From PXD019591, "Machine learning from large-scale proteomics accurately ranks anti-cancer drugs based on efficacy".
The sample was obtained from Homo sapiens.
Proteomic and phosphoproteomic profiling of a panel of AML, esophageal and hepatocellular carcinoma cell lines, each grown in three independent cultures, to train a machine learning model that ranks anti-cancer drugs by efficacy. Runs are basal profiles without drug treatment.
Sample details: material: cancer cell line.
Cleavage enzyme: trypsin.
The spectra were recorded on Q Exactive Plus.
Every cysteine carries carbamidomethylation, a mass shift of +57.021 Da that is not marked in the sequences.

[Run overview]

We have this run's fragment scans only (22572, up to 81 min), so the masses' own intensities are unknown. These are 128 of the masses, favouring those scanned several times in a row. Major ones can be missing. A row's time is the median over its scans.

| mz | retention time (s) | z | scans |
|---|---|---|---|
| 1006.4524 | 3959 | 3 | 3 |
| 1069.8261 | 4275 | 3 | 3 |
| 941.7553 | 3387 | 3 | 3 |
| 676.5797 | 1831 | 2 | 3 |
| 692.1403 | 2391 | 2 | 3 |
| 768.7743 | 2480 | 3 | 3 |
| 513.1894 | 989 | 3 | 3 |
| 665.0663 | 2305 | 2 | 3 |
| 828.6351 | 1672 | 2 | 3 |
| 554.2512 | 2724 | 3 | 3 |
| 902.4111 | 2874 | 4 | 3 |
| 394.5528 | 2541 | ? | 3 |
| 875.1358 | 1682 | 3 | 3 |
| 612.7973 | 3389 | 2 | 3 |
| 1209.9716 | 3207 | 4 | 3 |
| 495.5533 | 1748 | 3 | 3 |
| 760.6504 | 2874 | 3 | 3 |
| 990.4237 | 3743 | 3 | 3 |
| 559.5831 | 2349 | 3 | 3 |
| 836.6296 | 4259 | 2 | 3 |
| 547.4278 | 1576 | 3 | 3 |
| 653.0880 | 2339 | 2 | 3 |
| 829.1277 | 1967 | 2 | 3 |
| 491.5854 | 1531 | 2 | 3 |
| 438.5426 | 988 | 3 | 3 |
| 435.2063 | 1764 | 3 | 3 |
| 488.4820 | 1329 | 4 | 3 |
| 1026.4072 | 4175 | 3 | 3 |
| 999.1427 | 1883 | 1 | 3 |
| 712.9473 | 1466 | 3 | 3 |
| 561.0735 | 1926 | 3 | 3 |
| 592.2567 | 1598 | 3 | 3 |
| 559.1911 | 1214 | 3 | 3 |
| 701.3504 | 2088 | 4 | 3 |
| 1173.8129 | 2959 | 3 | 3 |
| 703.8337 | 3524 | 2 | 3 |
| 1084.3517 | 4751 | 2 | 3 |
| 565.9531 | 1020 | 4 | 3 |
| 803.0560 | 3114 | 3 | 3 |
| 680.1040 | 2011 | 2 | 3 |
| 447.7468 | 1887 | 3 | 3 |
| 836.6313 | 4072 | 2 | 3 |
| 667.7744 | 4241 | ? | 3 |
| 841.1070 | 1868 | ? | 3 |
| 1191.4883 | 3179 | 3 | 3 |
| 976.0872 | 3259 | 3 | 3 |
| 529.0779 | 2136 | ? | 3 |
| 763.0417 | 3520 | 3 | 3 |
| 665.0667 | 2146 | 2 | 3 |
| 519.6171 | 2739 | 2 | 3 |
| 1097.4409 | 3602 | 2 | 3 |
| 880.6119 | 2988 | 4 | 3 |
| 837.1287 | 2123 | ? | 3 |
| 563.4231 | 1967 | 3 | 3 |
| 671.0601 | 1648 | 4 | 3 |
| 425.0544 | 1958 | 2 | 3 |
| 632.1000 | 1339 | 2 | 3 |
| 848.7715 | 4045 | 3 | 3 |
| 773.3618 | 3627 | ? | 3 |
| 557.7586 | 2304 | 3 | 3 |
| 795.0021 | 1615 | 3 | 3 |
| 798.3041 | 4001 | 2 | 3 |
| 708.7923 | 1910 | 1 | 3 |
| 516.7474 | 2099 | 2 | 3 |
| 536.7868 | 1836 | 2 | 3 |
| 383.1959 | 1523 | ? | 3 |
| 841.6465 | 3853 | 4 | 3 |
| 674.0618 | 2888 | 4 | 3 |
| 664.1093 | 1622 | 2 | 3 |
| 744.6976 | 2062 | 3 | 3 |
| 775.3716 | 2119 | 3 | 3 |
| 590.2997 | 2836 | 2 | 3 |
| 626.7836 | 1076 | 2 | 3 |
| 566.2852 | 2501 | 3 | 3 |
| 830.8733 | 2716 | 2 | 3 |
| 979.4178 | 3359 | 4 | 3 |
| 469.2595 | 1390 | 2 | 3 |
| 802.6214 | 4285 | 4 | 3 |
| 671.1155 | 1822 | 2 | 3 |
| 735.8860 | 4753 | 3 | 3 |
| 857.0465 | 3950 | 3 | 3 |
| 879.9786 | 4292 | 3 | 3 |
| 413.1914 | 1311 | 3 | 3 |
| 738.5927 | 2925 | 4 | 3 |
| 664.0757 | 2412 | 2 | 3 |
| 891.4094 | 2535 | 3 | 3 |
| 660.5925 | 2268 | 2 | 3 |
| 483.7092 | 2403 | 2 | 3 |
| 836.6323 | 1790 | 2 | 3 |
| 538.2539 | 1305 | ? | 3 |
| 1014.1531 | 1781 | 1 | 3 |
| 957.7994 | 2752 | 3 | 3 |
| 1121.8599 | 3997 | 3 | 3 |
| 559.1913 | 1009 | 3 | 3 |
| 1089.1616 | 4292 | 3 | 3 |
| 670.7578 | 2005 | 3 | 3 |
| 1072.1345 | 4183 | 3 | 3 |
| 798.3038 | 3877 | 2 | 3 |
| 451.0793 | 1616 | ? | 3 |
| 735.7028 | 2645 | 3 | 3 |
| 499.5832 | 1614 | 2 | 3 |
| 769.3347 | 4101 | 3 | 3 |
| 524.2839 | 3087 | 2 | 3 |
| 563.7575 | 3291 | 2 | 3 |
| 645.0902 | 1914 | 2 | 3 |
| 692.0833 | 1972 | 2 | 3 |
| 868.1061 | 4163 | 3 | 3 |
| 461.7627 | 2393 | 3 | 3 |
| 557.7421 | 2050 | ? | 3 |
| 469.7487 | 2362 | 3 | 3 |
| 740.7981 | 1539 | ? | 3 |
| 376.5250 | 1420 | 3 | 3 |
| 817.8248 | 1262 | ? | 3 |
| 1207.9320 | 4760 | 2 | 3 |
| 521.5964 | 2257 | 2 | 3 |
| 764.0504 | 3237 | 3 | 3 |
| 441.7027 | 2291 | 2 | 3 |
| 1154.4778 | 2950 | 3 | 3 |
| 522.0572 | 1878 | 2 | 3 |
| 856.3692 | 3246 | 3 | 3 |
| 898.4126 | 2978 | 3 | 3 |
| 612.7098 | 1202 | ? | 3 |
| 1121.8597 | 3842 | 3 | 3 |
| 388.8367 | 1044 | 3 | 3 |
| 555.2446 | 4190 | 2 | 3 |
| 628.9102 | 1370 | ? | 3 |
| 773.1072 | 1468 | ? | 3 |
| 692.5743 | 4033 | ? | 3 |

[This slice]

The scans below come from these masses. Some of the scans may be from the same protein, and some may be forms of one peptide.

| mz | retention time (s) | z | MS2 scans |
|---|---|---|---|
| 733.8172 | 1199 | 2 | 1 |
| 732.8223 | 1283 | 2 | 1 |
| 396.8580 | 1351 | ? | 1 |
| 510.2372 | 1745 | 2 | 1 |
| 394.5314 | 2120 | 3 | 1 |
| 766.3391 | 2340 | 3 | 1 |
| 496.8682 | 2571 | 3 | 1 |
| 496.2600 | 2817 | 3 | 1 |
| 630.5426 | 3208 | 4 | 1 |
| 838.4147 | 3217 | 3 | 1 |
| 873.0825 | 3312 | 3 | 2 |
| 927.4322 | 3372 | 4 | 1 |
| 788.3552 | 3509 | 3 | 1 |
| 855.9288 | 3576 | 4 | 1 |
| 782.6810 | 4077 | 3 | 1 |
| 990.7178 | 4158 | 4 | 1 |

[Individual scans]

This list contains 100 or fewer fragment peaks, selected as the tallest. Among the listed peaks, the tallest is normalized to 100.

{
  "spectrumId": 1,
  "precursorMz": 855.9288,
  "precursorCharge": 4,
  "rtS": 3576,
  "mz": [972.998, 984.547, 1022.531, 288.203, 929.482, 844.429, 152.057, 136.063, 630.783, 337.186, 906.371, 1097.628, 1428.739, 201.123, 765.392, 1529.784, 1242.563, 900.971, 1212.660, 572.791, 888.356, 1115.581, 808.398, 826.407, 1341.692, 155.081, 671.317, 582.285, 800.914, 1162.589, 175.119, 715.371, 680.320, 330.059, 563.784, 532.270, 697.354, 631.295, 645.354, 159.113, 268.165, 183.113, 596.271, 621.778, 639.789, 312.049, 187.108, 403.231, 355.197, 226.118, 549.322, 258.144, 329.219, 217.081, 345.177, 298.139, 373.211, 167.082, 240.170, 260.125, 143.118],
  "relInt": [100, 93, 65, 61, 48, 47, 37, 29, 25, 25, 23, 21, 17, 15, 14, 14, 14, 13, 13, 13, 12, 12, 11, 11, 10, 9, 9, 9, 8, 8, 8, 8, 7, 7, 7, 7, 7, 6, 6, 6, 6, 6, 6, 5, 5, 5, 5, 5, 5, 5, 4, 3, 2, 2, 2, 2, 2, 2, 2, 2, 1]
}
Candidate sequences:
* EVS[Phospho]SRPSTPGLSVVSGISATSEDIPNKIEDLR (speculative)
* EVSS[Phospho]RPSTPGLSVVSGISATSEDIPNKIEDLR (speculative)
* EVSSRPST[Phospho]PGLSVVSGISATSEDIPNKIEDLR (speculative)
* EVSSRPS[Phospho]TPGLSVVSGISATSEDIPNKIEDLR (speculative)
Protein: GTPase-activating protein and VPS9 domain-containing protein 1 (GAPVD1, Q14C86)
Peak labels for the leading candidate:
175.12 y1
288.20 y2
403.23 y3
532.27 y4
645.35 y5
984.55 y8
1097.63 y9
549.32 y9++
1212.66 y10
1341.69 y11
1428.74 y12
1529.78 y13
765.39 y13++
800.91 y14++
844.43 y15++
900.97 y16++
929.48 y17++
973.00 y18++
1022.53 y19++
1115.58 y21++
596.27 b11++
639.79 b12++
298.14 b3-H3PO4
826.41 b8-H3PO4
906.37 b8-H2O
630.78 b12-H2O++
680.32 b13-H2O++
201.12 a2
155.08 int(PG)
159.11 int(SV-CO)
187.11 int(SV)
217.08 int(SE)
258.14 int(GLS)
260.13 int(SAT)
268.17 int(PGL)
345.18 int(SGIS)
355.20 int(PGLS)
373.21 int(SVVS)
697.35 int(PNKIED)

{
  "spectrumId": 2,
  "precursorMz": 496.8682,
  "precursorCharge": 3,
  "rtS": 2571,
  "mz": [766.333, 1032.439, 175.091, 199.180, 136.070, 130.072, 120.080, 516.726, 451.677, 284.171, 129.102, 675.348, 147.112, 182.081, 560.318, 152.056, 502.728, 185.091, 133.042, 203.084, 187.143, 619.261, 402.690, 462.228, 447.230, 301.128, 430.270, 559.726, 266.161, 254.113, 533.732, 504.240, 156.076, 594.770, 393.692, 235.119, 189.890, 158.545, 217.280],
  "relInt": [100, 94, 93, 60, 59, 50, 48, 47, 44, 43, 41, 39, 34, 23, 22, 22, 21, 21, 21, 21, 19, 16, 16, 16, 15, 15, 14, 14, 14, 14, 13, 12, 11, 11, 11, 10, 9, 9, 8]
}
Candidate sequences:
* MASPS[Phospho]MEDLYHK (fair)
* MAS[Phospho]PSMEDLYHK (speculative)
Protein: Cell division cycle and apoptosis regulator protein 1 (CCAR1, Q8IX12)
Peak labels for the leading candidate:
147.11 y1
284.17 y2
447.23 y3
560.32 y4
675.35 y5
203.08 b2
129.10 y1-H2O
266.16 y2-H2O
393.69 y6-H2O++
502.73 y8-H3PO4++
594.77 y10-H3PO4++
175.09 a2

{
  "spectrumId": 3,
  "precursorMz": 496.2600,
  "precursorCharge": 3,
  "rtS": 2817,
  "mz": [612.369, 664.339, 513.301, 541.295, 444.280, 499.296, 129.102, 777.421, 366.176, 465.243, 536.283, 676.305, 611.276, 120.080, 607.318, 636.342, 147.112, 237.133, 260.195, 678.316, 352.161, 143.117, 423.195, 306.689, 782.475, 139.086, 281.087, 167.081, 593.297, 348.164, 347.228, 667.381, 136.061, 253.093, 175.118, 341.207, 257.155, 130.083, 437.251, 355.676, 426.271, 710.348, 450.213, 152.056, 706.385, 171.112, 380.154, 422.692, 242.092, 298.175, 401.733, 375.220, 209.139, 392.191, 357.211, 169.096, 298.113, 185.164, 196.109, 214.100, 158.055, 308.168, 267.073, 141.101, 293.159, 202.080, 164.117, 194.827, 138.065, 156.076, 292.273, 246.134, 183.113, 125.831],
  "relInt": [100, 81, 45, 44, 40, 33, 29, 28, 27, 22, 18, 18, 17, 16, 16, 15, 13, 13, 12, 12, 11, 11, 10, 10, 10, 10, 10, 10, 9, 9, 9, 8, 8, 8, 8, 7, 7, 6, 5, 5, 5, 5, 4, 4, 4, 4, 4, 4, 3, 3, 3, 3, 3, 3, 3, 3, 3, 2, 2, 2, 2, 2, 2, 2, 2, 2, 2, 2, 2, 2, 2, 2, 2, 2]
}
Candidate sequences:
* KLLAS[Phospho]IAEDYRK (fair)
Protein: GTPase-activating protein and VPS9 domain-containing protein 1 (GAPVD1, Q14C86), if the peptide is right
Peak labels:
147.11 y1
710.35 y5
355.68 y5++
593.30 b5
706.39 b6
777.42 b7
129.10 y1-H2O
130.08 y1-NH3

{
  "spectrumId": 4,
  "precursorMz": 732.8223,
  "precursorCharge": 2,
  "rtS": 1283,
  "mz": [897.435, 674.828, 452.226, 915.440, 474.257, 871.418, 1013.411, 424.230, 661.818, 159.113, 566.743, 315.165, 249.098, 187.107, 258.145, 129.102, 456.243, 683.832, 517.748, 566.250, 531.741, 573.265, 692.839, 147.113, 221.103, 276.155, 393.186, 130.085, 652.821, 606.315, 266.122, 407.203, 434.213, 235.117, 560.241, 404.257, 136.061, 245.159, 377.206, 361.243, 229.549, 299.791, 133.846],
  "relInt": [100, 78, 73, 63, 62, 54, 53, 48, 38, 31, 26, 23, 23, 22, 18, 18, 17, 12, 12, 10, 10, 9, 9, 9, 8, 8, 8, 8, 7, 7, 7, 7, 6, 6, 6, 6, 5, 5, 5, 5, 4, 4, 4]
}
Candidate sequences:
* SVQHPSSTS[Phospho]PTEK (fair)
* SVQHPSS[Phospho]TSPTEK (speculative)
* SVQHPS[Phospho]STSPTEK (speculative)
* SVQHPSST[Phospho]SPTEK (speculative)
Protein: DNA excision repair protein ERCC-6 (ERCC6, Q03468)
Peak labels for the leading candidate:
147.11 y1
276.16 y2
377.21 y3
474.26 y4
1013.41 y9
187.11 b2
315.17 b3
452.23 b4
129.10 y1-H2O
130.09 y1-NH3
258.15 y2-H2O
456.24 y4-H2O
915.44 y9-H3PO4
566.74 y10-H2O++
434.21 b4-H2O
159.11 a2
424.23 a4
683.83 p-H3PO4++
235.12 int(HP)
266.12 int(QH)

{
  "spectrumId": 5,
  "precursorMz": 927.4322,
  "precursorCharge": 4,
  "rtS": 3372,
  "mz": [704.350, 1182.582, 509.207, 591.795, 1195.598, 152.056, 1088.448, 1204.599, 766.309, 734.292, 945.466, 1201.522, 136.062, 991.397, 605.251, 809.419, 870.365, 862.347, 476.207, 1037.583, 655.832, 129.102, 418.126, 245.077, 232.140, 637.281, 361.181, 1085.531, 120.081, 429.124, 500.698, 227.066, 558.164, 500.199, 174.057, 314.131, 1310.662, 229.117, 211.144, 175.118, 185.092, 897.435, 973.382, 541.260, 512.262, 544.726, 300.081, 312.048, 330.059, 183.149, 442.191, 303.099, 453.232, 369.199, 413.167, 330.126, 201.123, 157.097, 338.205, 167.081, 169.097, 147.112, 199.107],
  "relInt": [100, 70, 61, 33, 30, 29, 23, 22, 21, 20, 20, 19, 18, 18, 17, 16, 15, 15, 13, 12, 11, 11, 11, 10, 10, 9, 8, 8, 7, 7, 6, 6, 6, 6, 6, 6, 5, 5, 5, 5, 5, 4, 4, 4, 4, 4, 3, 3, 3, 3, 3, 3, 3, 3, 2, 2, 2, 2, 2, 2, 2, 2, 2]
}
Candidate sequences:
* HNLFEDNM[Oxidation]ALPSES[Phospho]VSSLTDLKPPTGSNQASPAR (speculative)
* HNLFEDNM[Oxidation]ALPS[Phospho]ESVSSLTDLKPPTGSNQASPAR (speculative)
* HNLFEDNM[Oxidation]ALPSESVS[Phospho]SLTDLKPPTGSNQASPAR (speculative)
* HNLFEDNM[Oxidation]ALPSESVSS[Phospho]LTDLKPPTGSNQASPAR (speculative)
Protein: Protein Niban 1 (NIBAN1, Q9BZQ8), if the peptide is right
Peak labels for the leading candidate:
175.12 y1
1085.53 y11
1182.58 y12
591.80 y12++
897.44 y26+++
512.26 b4
870.37 b7
509.21 b8++
1088.45 b9
544.73 b9++
1201.52 b10
1204.60 y24-H3PO4++
500.20 b8-H2O++
500.70 b8-NH3++
314.13 int(PSE)
120.08 imm(F)

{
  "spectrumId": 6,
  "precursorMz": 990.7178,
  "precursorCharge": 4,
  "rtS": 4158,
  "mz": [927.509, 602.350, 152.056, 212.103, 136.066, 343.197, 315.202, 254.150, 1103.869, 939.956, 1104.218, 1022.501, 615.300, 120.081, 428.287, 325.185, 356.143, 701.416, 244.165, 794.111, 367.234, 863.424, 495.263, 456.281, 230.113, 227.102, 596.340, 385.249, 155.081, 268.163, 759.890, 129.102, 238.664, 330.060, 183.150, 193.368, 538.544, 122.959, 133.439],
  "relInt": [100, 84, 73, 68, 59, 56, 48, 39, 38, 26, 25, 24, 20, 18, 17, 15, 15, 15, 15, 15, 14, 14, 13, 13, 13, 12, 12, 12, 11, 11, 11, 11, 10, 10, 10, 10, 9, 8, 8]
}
Candidate sequences:
* ASAILPGVLGS[Phospho]ETLSNEVFQES[Phospho]EEEKQPEVPSSLAK (speculative)
* ASAILPGVLGSETLS[Phospho]NEVFQES[Phospho]EEEKQPEVPSSLAK (speculative)
* ASAILPGVLGSET[Phospho]LSNEVFQES[Phospho]EEEKQPEVPSSLAK (speculative)
Protein: Protein Niban 1 (NIBAN1, Q9BZQ8), if the peptide is right
Peak labels for the leading candidate:
602.35 y6
701.42 y7
927.51 y9
230.11 b3
343.20 b4
456.28 b5
129.10 y1-H2O
1022.50 y18-H3PO4++
212.10 b3-H2O
325.19 b4-H2O
315.20 a4
428.29 a5
155.08 int(PG)
227.10 int(PE)
254.15 int(PGV)
268.16 int(LPG)
367.23 int(LPGV)
120.08 imm(F)

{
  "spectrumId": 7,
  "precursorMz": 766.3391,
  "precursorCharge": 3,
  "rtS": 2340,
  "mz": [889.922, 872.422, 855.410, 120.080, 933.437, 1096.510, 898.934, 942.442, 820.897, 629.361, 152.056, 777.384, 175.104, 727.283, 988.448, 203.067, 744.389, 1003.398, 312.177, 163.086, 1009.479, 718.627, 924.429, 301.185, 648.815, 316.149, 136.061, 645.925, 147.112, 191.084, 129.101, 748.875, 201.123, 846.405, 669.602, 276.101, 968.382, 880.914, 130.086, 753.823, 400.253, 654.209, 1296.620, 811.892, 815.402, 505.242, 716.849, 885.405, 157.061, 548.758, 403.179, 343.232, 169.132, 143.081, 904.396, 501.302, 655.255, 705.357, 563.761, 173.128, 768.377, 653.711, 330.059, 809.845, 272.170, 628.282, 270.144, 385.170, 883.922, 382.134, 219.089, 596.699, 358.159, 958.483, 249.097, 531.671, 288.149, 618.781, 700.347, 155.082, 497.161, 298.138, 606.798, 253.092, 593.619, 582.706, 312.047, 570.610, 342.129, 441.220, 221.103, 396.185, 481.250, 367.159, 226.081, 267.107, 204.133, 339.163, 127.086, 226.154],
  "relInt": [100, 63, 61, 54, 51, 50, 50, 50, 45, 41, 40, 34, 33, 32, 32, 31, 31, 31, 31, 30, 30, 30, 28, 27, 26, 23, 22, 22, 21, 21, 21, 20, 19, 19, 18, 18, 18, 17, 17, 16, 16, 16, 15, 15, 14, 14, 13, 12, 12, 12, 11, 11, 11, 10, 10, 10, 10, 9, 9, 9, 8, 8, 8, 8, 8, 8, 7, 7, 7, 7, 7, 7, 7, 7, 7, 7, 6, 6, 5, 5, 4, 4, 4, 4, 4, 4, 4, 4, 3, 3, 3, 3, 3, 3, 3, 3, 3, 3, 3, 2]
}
Candidate sequences:
* SDLSSS[Phospho]SGSLSLSHGSSSLEHR (tentative)
* SDLSSSS[Phospho]GSLSLSHGSSSLEHR (speculative)
Protein: Rho guanine nucleotide exchange factor 10 (ARHGEF10, O15013)
Peak labels for the leading candidate:
312.18 y2
441.22 y3
815.40 y7
872.42 y8
1009.48 y9
505.24 y9++
1096.51 y10
548.76 y10++
1296.62 y12
648.82 y12++
705.36 y13++
748.88 y14++
777.38 y15++
820.90 y16++
904.40 y17++
203.07 b2
316.15 b3
403.18 b4
768.38 y15-H2O++
811.89 y16-H2O++
898.93 y18-H3PO4++
942.44 y19-H3PO4++
298.14 b3-H2O
385.17 b4-H2O

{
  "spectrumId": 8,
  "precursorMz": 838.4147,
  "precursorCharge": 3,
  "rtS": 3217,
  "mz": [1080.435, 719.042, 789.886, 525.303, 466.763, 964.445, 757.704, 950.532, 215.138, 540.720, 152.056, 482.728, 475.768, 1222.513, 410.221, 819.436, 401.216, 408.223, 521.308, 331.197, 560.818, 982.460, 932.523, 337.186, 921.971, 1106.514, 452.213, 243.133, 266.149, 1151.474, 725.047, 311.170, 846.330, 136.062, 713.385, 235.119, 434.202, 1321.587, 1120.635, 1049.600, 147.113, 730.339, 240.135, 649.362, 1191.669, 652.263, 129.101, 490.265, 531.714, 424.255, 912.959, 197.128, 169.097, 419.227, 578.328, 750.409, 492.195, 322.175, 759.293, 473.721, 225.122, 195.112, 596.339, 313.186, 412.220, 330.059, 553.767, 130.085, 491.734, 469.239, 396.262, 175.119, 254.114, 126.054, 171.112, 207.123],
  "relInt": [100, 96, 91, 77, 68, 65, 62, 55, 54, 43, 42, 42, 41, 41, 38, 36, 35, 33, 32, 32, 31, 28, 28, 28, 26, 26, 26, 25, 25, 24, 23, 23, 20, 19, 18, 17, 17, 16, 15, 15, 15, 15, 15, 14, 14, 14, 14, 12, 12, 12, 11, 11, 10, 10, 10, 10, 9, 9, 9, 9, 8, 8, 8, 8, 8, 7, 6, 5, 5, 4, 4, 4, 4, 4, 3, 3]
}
Candidate sequences:
* ELPPAAAIGATSLVAAPHSSSSS[Phospho]PSK (tentative)
* ELPPAAAIGATSLVAAPHSSS[Phospho]SSPSK (speculative)
* ELPPAAAIGATSLVAAPHSSSS[Phospho]SPSK (speculative)
* ELPPAAAIGATSLVAAPHSS[Phospho]SSSPSK (speculative)
Protein: GTPase-activating protein and VPS9 domain-containing protein 1 (GAPVD1, Q14C86)
Peak labels for the leading candidate:
147.11 y1
331.20 y3
759.29 y7
846.33 y8
492.20 y9++
1080.44 y10
540.72 y10++
1151.47 y11
1222.51 y12
1321.59 y13
757.70 y24+++
243.13 b2
129.10 y1-H2O
130.09 y1-NH3
313.19 y3-H2O
982.46 y10-H3PO4
491.73 y10-H3PO4++
531.71 y10-H2O++
225.12 b2-H2O
322.18 b3-H2O
419.23 b4-H2O
490.27 b5-H2O
215.14 a2
240.14 int(PAA)
266.15 int(PPA)
311.17 int(PAAA)
337.19 int(PPAA)
408.22 int(PPAAA)
424.26 int(PAAAI)
521.31 int(PPAAAI)

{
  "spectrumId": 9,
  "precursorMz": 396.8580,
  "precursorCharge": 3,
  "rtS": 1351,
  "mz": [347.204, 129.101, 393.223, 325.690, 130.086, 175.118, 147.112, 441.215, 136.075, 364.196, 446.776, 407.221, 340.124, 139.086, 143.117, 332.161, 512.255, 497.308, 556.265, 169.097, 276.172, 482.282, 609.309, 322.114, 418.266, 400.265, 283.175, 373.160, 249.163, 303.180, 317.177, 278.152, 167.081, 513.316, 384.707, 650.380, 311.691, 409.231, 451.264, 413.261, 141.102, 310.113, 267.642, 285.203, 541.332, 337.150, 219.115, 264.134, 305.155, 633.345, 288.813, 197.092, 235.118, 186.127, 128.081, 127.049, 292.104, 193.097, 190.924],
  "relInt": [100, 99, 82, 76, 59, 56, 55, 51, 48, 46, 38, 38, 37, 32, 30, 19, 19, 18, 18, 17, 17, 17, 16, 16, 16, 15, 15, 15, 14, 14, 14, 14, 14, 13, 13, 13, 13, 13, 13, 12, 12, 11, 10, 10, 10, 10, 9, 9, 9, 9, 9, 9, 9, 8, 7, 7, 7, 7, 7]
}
Candidate sequences:
* RKQS[Phospho]PAYMK (firm)
Protein: Zinc finger protein Helios (IKZF2, Q9UKS7)
Peak labels:
147.11 y1
278.15 y2
441.22 y3
512.26 y4
609.31 y5
305.16 y5++
285.20 b2
413.26 b3
129.10 y1-H2O
130.09 y1-NH3
482.28 b4-H3PO4
650.38 b6-H3PO4
325.69 b6-H3PO4++
407.22 b7-H3PO4++
364.20 p-H3PO4+++
332.16 int(PAY)
136.08 imm(Y)

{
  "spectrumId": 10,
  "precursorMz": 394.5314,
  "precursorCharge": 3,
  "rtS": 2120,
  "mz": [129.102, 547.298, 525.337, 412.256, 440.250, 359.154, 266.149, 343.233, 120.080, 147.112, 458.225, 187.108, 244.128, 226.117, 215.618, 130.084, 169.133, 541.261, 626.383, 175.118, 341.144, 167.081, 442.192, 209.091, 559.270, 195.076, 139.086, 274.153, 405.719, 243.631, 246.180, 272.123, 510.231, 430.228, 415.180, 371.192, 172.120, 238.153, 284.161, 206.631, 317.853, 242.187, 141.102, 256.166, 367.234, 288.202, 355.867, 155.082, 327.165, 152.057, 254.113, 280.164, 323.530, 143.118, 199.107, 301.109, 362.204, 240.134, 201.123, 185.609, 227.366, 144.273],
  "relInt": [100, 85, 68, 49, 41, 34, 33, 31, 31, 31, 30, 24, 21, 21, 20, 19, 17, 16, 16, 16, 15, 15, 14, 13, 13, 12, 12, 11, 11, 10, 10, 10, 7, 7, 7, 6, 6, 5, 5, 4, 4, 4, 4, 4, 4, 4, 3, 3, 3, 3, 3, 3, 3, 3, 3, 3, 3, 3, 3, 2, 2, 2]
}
Candidate sequences:
* DKDVTLS[Phospho]PVK (firm)
Protein: Biorientation of chromosomes in cell division protein 1-like 1 (BOD1L1, Q8NFC6)
Peak labels:
147.11 y1
246.18 y2
343.23 y3
172.12 y3++
510.23 y4
244.13 b2
359.15 b3
458.23 b4
559.27 b5
129.10 y1-H2O
130.08 y1-NH3
412.26 y4-H3PO4
206.63 y4-H3PO4++
525.34 y5-H3PO4
626.38 y6-H3PO4
226.12 b2-H2O
341.14 b3-H2O
541.26 b5-H2O
371.19 b7-H3PO4++
430.23 a4
201.12 int(VT)

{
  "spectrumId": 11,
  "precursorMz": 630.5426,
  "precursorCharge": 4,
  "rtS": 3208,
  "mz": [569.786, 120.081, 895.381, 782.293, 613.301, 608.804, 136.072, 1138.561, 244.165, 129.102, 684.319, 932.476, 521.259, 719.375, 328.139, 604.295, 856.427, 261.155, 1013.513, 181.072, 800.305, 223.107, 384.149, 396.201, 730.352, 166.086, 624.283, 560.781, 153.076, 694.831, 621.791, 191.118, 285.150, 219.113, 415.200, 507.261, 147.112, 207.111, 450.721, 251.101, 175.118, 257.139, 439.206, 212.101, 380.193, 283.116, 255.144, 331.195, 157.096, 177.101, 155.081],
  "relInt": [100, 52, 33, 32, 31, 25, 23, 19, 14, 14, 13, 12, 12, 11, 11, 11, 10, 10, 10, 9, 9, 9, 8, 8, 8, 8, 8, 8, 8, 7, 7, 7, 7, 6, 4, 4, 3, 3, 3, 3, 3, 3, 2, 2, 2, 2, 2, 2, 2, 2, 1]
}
Candidate sequences:
* RQS[Phospho]FGGSLFAYSPGGAHGMLSSPK (fair)
* RQSFGGS[Phospho]LFAYSPGGAHGMLSSPK (speculative)
Protein: AT-rich interactive domain-containing protein 3A (ARID3A, Q99856)
Peak labels for the leading candidate:
147.11 y1
244.17 y2
331.20 y3
719.38 y7
856.43 y8
521.26 y11++
1138.56 y12
569.79 y12++
380.19 y12+++
613.30 y13++
694.83 y14++
730.35 y15++
800.31 b7
129.10 y1-H2O
157.10 y3-H2O++
560.78 y12-H2O++
604.30 y13-H2O++
782.29 b7-H2O
895.38 b8-H2O
155.08 int(PG)
191.12 int(FA-CO)
212.10 int(PGG)
219.11 int(FA)
223.11 int(YS-CO)
251.10 int(YS)
120.08 imm(F)

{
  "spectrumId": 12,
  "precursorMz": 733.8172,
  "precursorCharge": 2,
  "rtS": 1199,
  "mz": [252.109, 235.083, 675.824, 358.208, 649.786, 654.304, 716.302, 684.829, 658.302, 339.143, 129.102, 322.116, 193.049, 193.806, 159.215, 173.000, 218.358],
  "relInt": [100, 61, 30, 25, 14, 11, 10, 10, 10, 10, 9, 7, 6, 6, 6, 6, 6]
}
Candidate sequences:
* NHSSGTVSATS[Phospho]PNK (speculative)
* NHSS[Phospho]GTVSATSPNK (speculative)
* NHSSGTVS[Phospho]ATSPNK (speculative)
Protein: HMG box-containing protein 1 (HBP1, O60381), if the peptide is right
Peak labels for the leading candidate:
358.21 y3
252.11 b2
339.14 b3
129.10 y1-H2O
235.08 b2-NH3
322.12 b3-NH3
684.83 p-H3PO4++

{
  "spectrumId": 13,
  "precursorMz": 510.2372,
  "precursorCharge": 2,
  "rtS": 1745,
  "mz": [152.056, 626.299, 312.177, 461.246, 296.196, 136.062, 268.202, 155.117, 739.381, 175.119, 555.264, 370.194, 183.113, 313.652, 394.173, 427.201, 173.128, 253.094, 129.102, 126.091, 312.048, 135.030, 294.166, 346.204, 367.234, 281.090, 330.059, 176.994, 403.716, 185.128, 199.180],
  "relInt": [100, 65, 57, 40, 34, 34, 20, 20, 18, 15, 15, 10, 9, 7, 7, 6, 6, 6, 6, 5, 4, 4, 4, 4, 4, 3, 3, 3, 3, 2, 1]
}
Candidate sequences:
* S[Phospho]LIAQDHR (firm)
Protein: Rho guanine nucleotide exchange factor 10 (ARHGEF10, O15013)
Peak labels:
175.12 y1
312.18 y2
427.20 y3
555.26 y4
626.30 y5
313.65 y5++
739.38 y6
370.19 y6++
281.09 b2
394.17 b3
294.17 y2-H2O
183.11 b2-H3PO4
296.20 b3-H3PO4
367.23 b4-H3PO4
253.09 a2
461.25 p-H3PO4++
185.13 int(IA)

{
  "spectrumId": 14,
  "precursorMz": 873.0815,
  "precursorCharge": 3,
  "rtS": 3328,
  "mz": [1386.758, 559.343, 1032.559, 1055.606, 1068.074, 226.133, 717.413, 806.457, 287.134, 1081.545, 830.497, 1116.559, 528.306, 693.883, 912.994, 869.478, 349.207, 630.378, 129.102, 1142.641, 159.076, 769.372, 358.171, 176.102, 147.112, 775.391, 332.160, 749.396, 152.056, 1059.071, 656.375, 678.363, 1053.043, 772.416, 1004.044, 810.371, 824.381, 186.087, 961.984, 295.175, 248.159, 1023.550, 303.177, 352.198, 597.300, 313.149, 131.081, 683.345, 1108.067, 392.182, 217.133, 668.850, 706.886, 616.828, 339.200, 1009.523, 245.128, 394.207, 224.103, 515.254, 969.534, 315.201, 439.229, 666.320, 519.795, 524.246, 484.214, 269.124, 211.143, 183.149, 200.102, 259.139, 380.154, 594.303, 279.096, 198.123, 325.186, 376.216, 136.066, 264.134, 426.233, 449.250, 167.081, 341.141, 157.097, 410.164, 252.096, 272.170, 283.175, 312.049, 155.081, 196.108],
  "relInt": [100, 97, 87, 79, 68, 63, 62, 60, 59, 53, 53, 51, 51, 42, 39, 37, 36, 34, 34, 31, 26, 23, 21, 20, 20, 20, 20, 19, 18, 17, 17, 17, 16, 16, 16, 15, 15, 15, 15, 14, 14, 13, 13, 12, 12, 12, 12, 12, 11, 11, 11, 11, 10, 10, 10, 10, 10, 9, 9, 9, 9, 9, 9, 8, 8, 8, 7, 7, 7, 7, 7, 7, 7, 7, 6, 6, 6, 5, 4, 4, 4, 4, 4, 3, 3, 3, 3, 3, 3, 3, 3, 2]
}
Candidate sequences:
* TGQAGS[Phospho]LSGS[Phospho]PKPFSPQLSAPITTK (firm)
Protein: MYND-type zinc finger-containing chromatin reader ZMYND8 (ZMYND8, Q9ULU4)
Peak labels:
147.11 y1
248.16 y2
349.21 y3
559.34 y5
630.38 y6
717.41 y7
830.50 y8
1055.61 y10
528.31 y10++
1142.64 y11
1386.76 y13
693.88 y13++
806.46 y15++
961.98 y18++
159.08 b2
287.13 b3
358.17 b4
129.10 y1-H2O
519.80 y10-NH3++
869.48 y17-H3PO4++
912.99 y18-H3PO4++
969.53 y19-H3PO4++
1009.52 y19-H2O++
1053.04 y20-H3PO4++
1081.55 y21-H3PO4++
269.12 b3-H2O
341.14 b4-NH3
484.21 b6-H3PO4
597.30 b7-H3PO4
131.08 a2
259.14 a3
183.15 int(PI-CO)
186.09 int(GQ)
200.10 int(QA)
211.14 int(PI)
217.13 int(PF-CO)
245.13 int(PF)
313.15 int(SPQ)
332.16 int(PFS)
339.20 int(PQL)
426.23 int(SPQL)

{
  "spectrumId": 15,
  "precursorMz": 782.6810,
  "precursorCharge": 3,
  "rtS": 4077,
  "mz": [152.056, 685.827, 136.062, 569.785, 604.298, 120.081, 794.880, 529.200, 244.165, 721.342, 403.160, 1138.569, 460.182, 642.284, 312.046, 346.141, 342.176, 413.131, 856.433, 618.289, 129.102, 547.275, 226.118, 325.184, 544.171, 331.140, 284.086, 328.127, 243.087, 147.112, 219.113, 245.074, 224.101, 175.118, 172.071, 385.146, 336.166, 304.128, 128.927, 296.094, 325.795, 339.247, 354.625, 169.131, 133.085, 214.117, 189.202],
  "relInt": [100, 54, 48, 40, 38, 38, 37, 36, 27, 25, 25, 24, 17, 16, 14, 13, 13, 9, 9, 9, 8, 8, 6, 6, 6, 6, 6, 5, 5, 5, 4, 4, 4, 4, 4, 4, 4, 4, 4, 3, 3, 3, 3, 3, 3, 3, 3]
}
Candidate sequences:
* [Gln->pyro-Glu]-QSFGGSLFAYS[Phospho]PGGAHGMLSSPK (firm)
Protein: AT-rich interactive domain-containing protein 3A (ARID3A, Q99856)
Peak labels:
147.11 y1
244.17 y2
856.43 y8
1138.57 y12
569.79 y12++
346.14 b3
403.16 b4
460.18 b5
129.10 y1-H2O
604.30 y13-H3PO4++
685.83 y14-H3PO4++
721.34 y15-H3PO4++
794.88 y16-H3PO4++
328.13 b3-H2O
385.15 b4-H2O
529.20 b6-H2O
642.28 b7-H2O
219.11 int(FA)
120.08 imm(F)

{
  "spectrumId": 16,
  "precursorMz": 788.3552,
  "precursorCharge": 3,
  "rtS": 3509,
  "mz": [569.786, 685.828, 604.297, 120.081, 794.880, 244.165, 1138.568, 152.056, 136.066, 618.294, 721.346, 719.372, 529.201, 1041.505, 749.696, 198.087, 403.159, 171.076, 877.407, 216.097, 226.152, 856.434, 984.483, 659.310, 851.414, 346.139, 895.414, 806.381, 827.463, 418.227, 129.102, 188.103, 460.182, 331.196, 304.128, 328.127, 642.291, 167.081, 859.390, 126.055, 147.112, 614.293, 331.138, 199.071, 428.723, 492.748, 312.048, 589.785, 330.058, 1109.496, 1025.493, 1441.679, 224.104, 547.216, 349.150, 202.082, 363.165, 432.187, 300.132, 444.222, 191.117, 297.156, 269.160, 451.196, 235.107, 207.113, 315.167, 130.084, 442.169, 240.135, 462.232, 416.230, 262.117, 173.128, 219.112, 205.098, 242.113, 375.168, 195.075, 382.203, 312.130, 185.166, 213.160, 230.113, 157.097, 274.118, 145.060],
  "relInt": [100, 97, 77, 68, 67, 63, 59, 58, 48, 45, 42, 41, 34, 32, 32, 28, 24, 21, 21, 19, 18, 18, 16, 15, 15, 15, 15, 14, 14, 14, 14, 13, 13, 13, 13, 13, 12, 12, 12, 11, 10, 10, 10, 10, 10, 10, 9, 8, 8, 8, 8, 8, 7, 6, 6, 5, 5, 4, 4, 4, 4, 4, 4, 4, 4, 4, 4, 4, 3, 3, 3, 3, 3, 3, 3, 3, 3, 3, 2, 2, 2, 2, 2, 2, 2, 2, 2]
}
Compared with scan 15, the neutral mass is about 17.02 Da heavier. Shared peaks include that scan's y1, y2, y8, y12 and y12++. Shifted by that mass: that scan's b3 to 363.17.
Candidate sequences:
* QSFGGSLFAYS[Phospho]PGGAHGMLSSPK (firm)
Protein: AT-rich interactive domain-containing protein 3A (ARID3A, Q99856)
Peak labels:
147.11 y1
244.17 y2
331.20 y3
418.23 y4
719.37 y7
856.43 y8
428.72 y8++
984.48 y10
492.75 y10++
1041.51 y11
1138.57 y12
569.79 y12++
216.10 b2
363.17 b3
129.10 y1-H2O
130.08 y1-NH3
226.15 y2-H2O
157.10 y3-H2O++
604.30 y13-H3PO4++
685.83 y14-H3PO4++
1441.68 y15-H3PO4
721.35 y15-H3PO4++
794.88 y16-H3PO4++
851.41 y17-H3PO4++
1025.49 y21-H3PO4++
1109.50 y22-NH3++
198.09 b2-H2O
199.07 b2-NH3
346.14 b3-NH3
403.16 b4-NH3
460.18 b5-NH3
547.22 b6-NH3
659.31 b7-H2O
806.38 b8-H2O
877.41 b9-H2O
188.10 a2
145.06 int(GS)
191.12 int(FA-CO)
202.08 int(GGS)
205.10 int(FG)
207.11 int(SF-CO)
219.11 int(FA)
235.11 int(SF)
262.12 int(FGG)
315.17 int(GGSL)
349.15 int(SFGG)
120.08 imm(F)

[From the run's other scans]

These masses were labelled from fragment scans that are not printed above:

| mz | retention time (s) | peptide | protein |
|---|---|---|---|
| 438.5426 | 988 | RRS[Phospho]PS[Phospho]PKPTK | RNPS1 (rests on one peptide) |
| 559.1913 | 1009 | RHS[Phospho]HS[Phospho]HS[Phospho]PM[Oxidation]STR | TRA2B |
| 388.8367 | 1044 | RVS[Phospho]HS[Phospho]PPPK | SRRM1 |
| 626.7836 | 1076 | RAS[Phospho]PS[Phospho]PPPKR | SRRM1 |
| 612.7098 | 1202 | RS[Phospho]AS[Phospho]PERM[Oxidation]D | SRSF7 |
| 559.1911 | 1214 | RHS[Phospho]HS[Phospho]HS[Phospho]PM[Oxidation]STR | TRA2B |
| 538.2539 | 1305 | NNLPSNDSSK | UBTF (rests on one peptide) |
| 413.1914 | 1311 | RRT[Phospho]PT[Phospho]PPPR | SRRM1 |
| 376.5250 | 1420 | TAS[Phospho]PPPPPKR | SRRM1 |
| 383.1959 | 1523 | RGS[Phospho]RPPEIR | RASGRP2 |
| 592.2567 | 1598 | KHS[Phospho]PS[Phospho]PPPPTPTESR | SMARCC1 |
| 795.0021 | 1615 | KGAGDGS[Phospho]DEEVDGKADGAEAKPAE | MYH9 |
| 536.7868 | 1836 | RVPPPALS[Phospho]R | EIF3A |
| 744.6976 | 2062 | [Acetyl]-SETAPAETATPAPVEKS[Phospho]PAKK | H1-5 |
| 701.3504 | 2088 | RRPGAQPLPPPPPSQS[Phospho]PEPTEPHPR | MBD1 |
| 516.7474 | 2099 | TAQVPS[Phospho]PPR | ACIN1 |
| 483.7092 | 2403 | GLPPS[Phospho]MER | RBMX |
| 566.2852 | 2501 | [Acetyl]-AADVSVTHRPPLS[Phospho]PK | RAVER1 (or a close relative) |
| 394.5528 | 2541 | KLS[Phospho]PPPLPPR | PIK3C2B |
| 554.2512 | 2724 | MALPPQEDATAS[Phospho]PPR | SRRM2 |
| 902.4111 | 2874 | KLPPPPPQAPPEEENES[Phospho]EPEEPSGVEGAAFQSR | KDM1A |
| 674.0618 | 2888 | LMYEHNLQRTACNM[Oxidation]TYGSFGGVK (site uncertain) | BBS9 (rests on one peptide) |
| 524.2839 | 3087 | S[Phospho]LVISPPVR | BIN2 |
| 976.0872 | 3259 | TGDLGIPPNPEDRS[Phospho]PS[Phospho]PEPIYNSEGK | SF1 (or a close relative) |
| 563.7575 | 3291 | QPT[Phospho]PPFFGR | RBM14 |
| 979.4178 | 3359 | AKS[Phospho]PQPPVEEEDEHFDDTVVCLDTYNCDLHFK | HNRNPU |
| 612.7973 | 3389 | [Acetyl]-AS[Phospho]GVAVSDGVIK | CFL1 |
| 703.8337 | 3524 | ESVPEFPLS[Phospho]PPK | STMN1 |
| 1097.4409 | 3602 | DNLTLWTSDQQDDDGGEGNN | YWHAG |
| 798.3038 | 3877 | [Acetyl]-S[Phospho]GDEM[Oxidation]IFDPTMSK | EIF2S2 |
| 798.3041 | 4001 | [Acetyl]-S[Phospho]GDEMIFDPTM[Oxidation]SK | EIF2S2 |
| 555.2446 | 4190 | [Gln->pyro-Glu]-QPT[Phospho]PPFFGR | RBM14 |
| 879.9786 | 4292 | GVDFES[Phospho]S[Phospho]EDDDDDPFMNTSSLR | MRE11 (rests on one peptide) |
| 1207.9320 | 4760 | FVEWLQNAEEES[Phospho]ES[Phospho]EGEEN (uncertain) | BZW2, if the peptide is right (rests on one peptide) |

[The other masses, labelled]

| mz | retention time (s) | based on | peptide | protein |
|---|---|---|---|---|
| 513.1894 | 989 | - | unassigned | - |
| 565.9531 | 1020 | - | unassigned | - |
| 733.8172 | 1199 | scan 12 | NHSSGTVSATS[Phospho]PNK (only a guess) | HBP1, if the peptide is right |
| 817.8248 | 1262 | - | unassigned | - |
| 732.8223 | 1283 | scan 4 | SVQHPSSTS[Phospho]PTEK (site uncertain) | ERCC6 |
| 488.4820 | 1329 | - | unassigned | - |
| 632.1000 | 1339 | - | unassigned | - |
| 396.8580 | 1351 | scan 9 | RKQS[Phospho]PAYMK | IKZF2 |
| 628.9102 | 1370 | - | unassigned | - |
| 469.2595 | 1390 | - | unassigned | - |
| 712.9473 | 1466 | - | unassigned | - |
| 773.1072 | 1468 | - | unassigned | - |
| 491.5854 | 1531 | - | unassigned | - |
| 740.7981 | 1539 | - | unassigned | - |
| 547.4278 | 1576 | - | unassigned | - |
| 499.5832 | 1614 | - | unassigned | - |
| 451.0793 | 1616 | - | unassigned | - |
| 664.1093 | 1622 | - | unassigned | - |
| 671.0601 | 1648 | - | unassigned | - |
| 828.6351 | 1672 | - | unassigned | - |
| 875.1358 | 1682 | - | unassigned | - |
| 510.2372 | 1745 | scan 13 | S[Phospho]LIAQDHR | ARHGEF10 |
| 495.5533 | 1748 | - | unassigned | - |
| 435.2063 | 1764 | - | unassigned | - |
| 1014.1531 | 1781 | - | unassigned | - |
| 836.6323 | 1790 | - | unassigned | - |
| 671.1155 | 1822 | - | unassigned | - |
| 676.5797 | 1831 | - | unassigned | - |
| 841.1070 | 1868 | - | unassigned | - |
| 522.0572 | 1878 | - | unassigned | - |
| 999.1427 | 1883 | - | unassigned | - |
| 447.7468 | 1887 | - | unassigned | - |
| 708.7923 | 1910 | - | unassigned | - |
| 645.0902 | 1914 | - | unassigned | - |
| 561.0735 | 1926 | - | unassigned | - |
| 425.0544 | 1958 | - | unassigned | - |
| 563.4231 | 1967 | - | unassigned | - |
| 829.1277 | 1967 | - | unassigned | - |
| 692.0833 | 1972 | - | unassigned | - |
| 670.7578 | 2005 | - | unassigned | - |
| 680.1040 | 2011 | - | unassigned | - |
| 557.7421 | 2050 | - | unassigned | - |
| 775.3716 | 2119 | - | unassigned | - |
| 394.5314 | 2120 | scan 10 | DKDVTLS[Phospho]PVK | BOD1L1 |
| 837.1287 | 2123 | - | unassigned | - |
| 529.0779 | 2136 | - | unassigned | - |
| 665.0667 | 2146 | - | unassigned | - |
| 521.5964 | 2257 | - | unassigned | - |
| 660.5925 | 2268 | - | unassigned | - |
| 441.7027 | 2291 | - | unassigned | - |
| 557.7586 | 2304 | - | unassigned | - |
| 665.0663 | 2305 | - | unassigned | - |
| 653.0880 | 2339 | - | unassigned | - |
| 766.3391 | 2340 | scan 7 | SDLSSS[Phospho]SGSLSLSHGSSSLEHR (site uncertain) | ARHGEF10 |
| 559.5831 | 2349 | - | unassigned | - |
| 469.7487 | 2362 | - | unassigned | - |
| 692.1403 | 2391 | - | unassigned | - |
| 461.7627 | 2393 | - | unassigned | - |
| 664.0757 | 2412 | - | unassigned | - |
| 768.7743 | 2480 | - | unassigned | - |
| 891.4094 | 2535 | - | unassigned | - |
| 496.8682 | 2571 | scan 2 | MASPS[Phospho]MEDLYHK (site uncertain) | CCAR1 |
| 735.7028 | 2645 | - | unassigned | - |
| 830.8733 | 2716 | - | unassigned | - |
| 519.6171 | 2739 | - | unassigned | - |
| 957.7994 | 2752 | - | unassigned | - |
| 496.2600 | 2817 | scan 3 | KLLAS[Phospho]IAEDYRK (uncertain) | GAPVD1, if the peptide is right |
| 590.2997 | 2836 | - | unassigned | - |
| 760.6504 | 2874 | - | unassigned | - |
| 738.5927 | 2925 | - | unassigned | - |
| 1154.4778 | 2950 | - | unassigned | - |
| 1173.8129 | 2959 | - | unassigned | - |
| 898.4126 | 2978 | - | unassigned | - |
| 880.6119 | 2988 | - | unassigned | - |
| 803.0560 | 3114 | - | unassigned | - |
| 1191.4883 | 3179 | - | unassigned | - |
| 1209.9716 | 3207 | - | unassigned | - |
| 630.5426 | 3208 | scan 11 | RQS[Phospho]FGGSLFAYSPGGAHGMLSSPK (site uncertain) | ARID3A |
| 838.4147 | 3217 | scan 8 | ELPPAAAIGATSLVAAPHSSSSS[Phospho]PSK (site uncertain) | GAPVD1 |
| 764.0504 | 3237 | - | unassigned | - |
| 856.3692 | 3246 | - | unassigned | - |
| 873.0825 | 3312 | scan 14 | TGQAGS[Phospho]LSGS[Phospho]PKPFSPQLSAPITTK | ZMYND8 |
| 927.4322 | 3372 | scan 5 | HNLFEDNM[Oxidation]ALPSES[Phospho]VSSLTDLKPPTGSNQASPAR (only a guess) | NIBAN1, if the peptide is right |
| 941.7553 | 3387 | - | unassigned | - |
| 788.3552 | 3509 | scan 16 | QSFGGSLFAYS[Phospho]PGGAHGMLSSPK | ARID3A |
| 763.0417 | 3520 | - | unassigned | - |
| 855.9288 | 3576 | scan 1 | EVS[Phospho]SRPSTPGLSVVSGISATSEDIPNKIEDLR (site uncertain) | GAPVD1 |
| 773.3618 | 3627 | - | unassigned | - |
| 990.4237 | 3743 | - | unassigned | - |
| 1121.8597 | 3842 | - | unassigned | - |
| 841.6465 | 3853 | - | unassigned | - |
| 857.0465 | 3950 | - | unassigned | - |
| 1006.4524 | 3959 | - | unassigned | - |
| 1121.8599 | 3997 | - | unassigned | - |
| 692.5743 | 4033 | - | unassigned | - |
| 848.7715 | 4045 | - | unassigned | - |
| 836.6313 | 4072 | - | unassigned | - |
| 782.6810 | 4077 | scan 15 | [Gln->pyro-Glu]-QSFGGSLFAYS[Phospho]PGGAHGMLSSPK | ARID3A |
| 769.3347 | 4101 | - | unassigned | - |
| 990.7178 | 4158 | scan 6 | ASAILPGVLGS[Phospho]ETLSNEVFQES[Phospho]EEEKQPEVPSSLAK (only a guess) | NIBAN1, if the peptide is right |
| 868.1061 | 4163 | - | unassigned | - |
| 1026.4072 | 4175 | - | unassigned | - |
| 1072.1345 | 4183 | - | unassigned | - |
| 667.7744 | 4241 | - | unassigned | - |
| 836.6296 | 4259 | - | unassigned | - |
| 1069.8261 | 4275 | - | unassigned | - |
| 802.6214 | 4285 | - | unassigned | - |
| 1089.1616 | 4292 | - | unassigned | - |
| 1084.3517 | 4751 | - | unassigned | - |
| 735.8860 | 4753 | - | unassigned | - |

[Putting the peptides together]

- Scans 1 and 8: 2 peptides of GTPase-activating protein and VPS9 domain-containing protein 1 (GAPVD1, Q14C86). These scans cover residues 755-786 and 928-953 of its 1478 residues. Scan 3 may belong here too.
- Scans 7 and 13: 2 peptides of Rho guanine nucleotide exchange factor 10 (ARHGEF10, O15013). These scans cover residues 379-386 and 1279-1300 of its 1369 residues.
- Scans 11, 15 and 16: 2 peptides of AT-rich interactive domain-containing protein 3A (ARID3A, Q99856). These scans cover residues 351-374 of its 593 residues.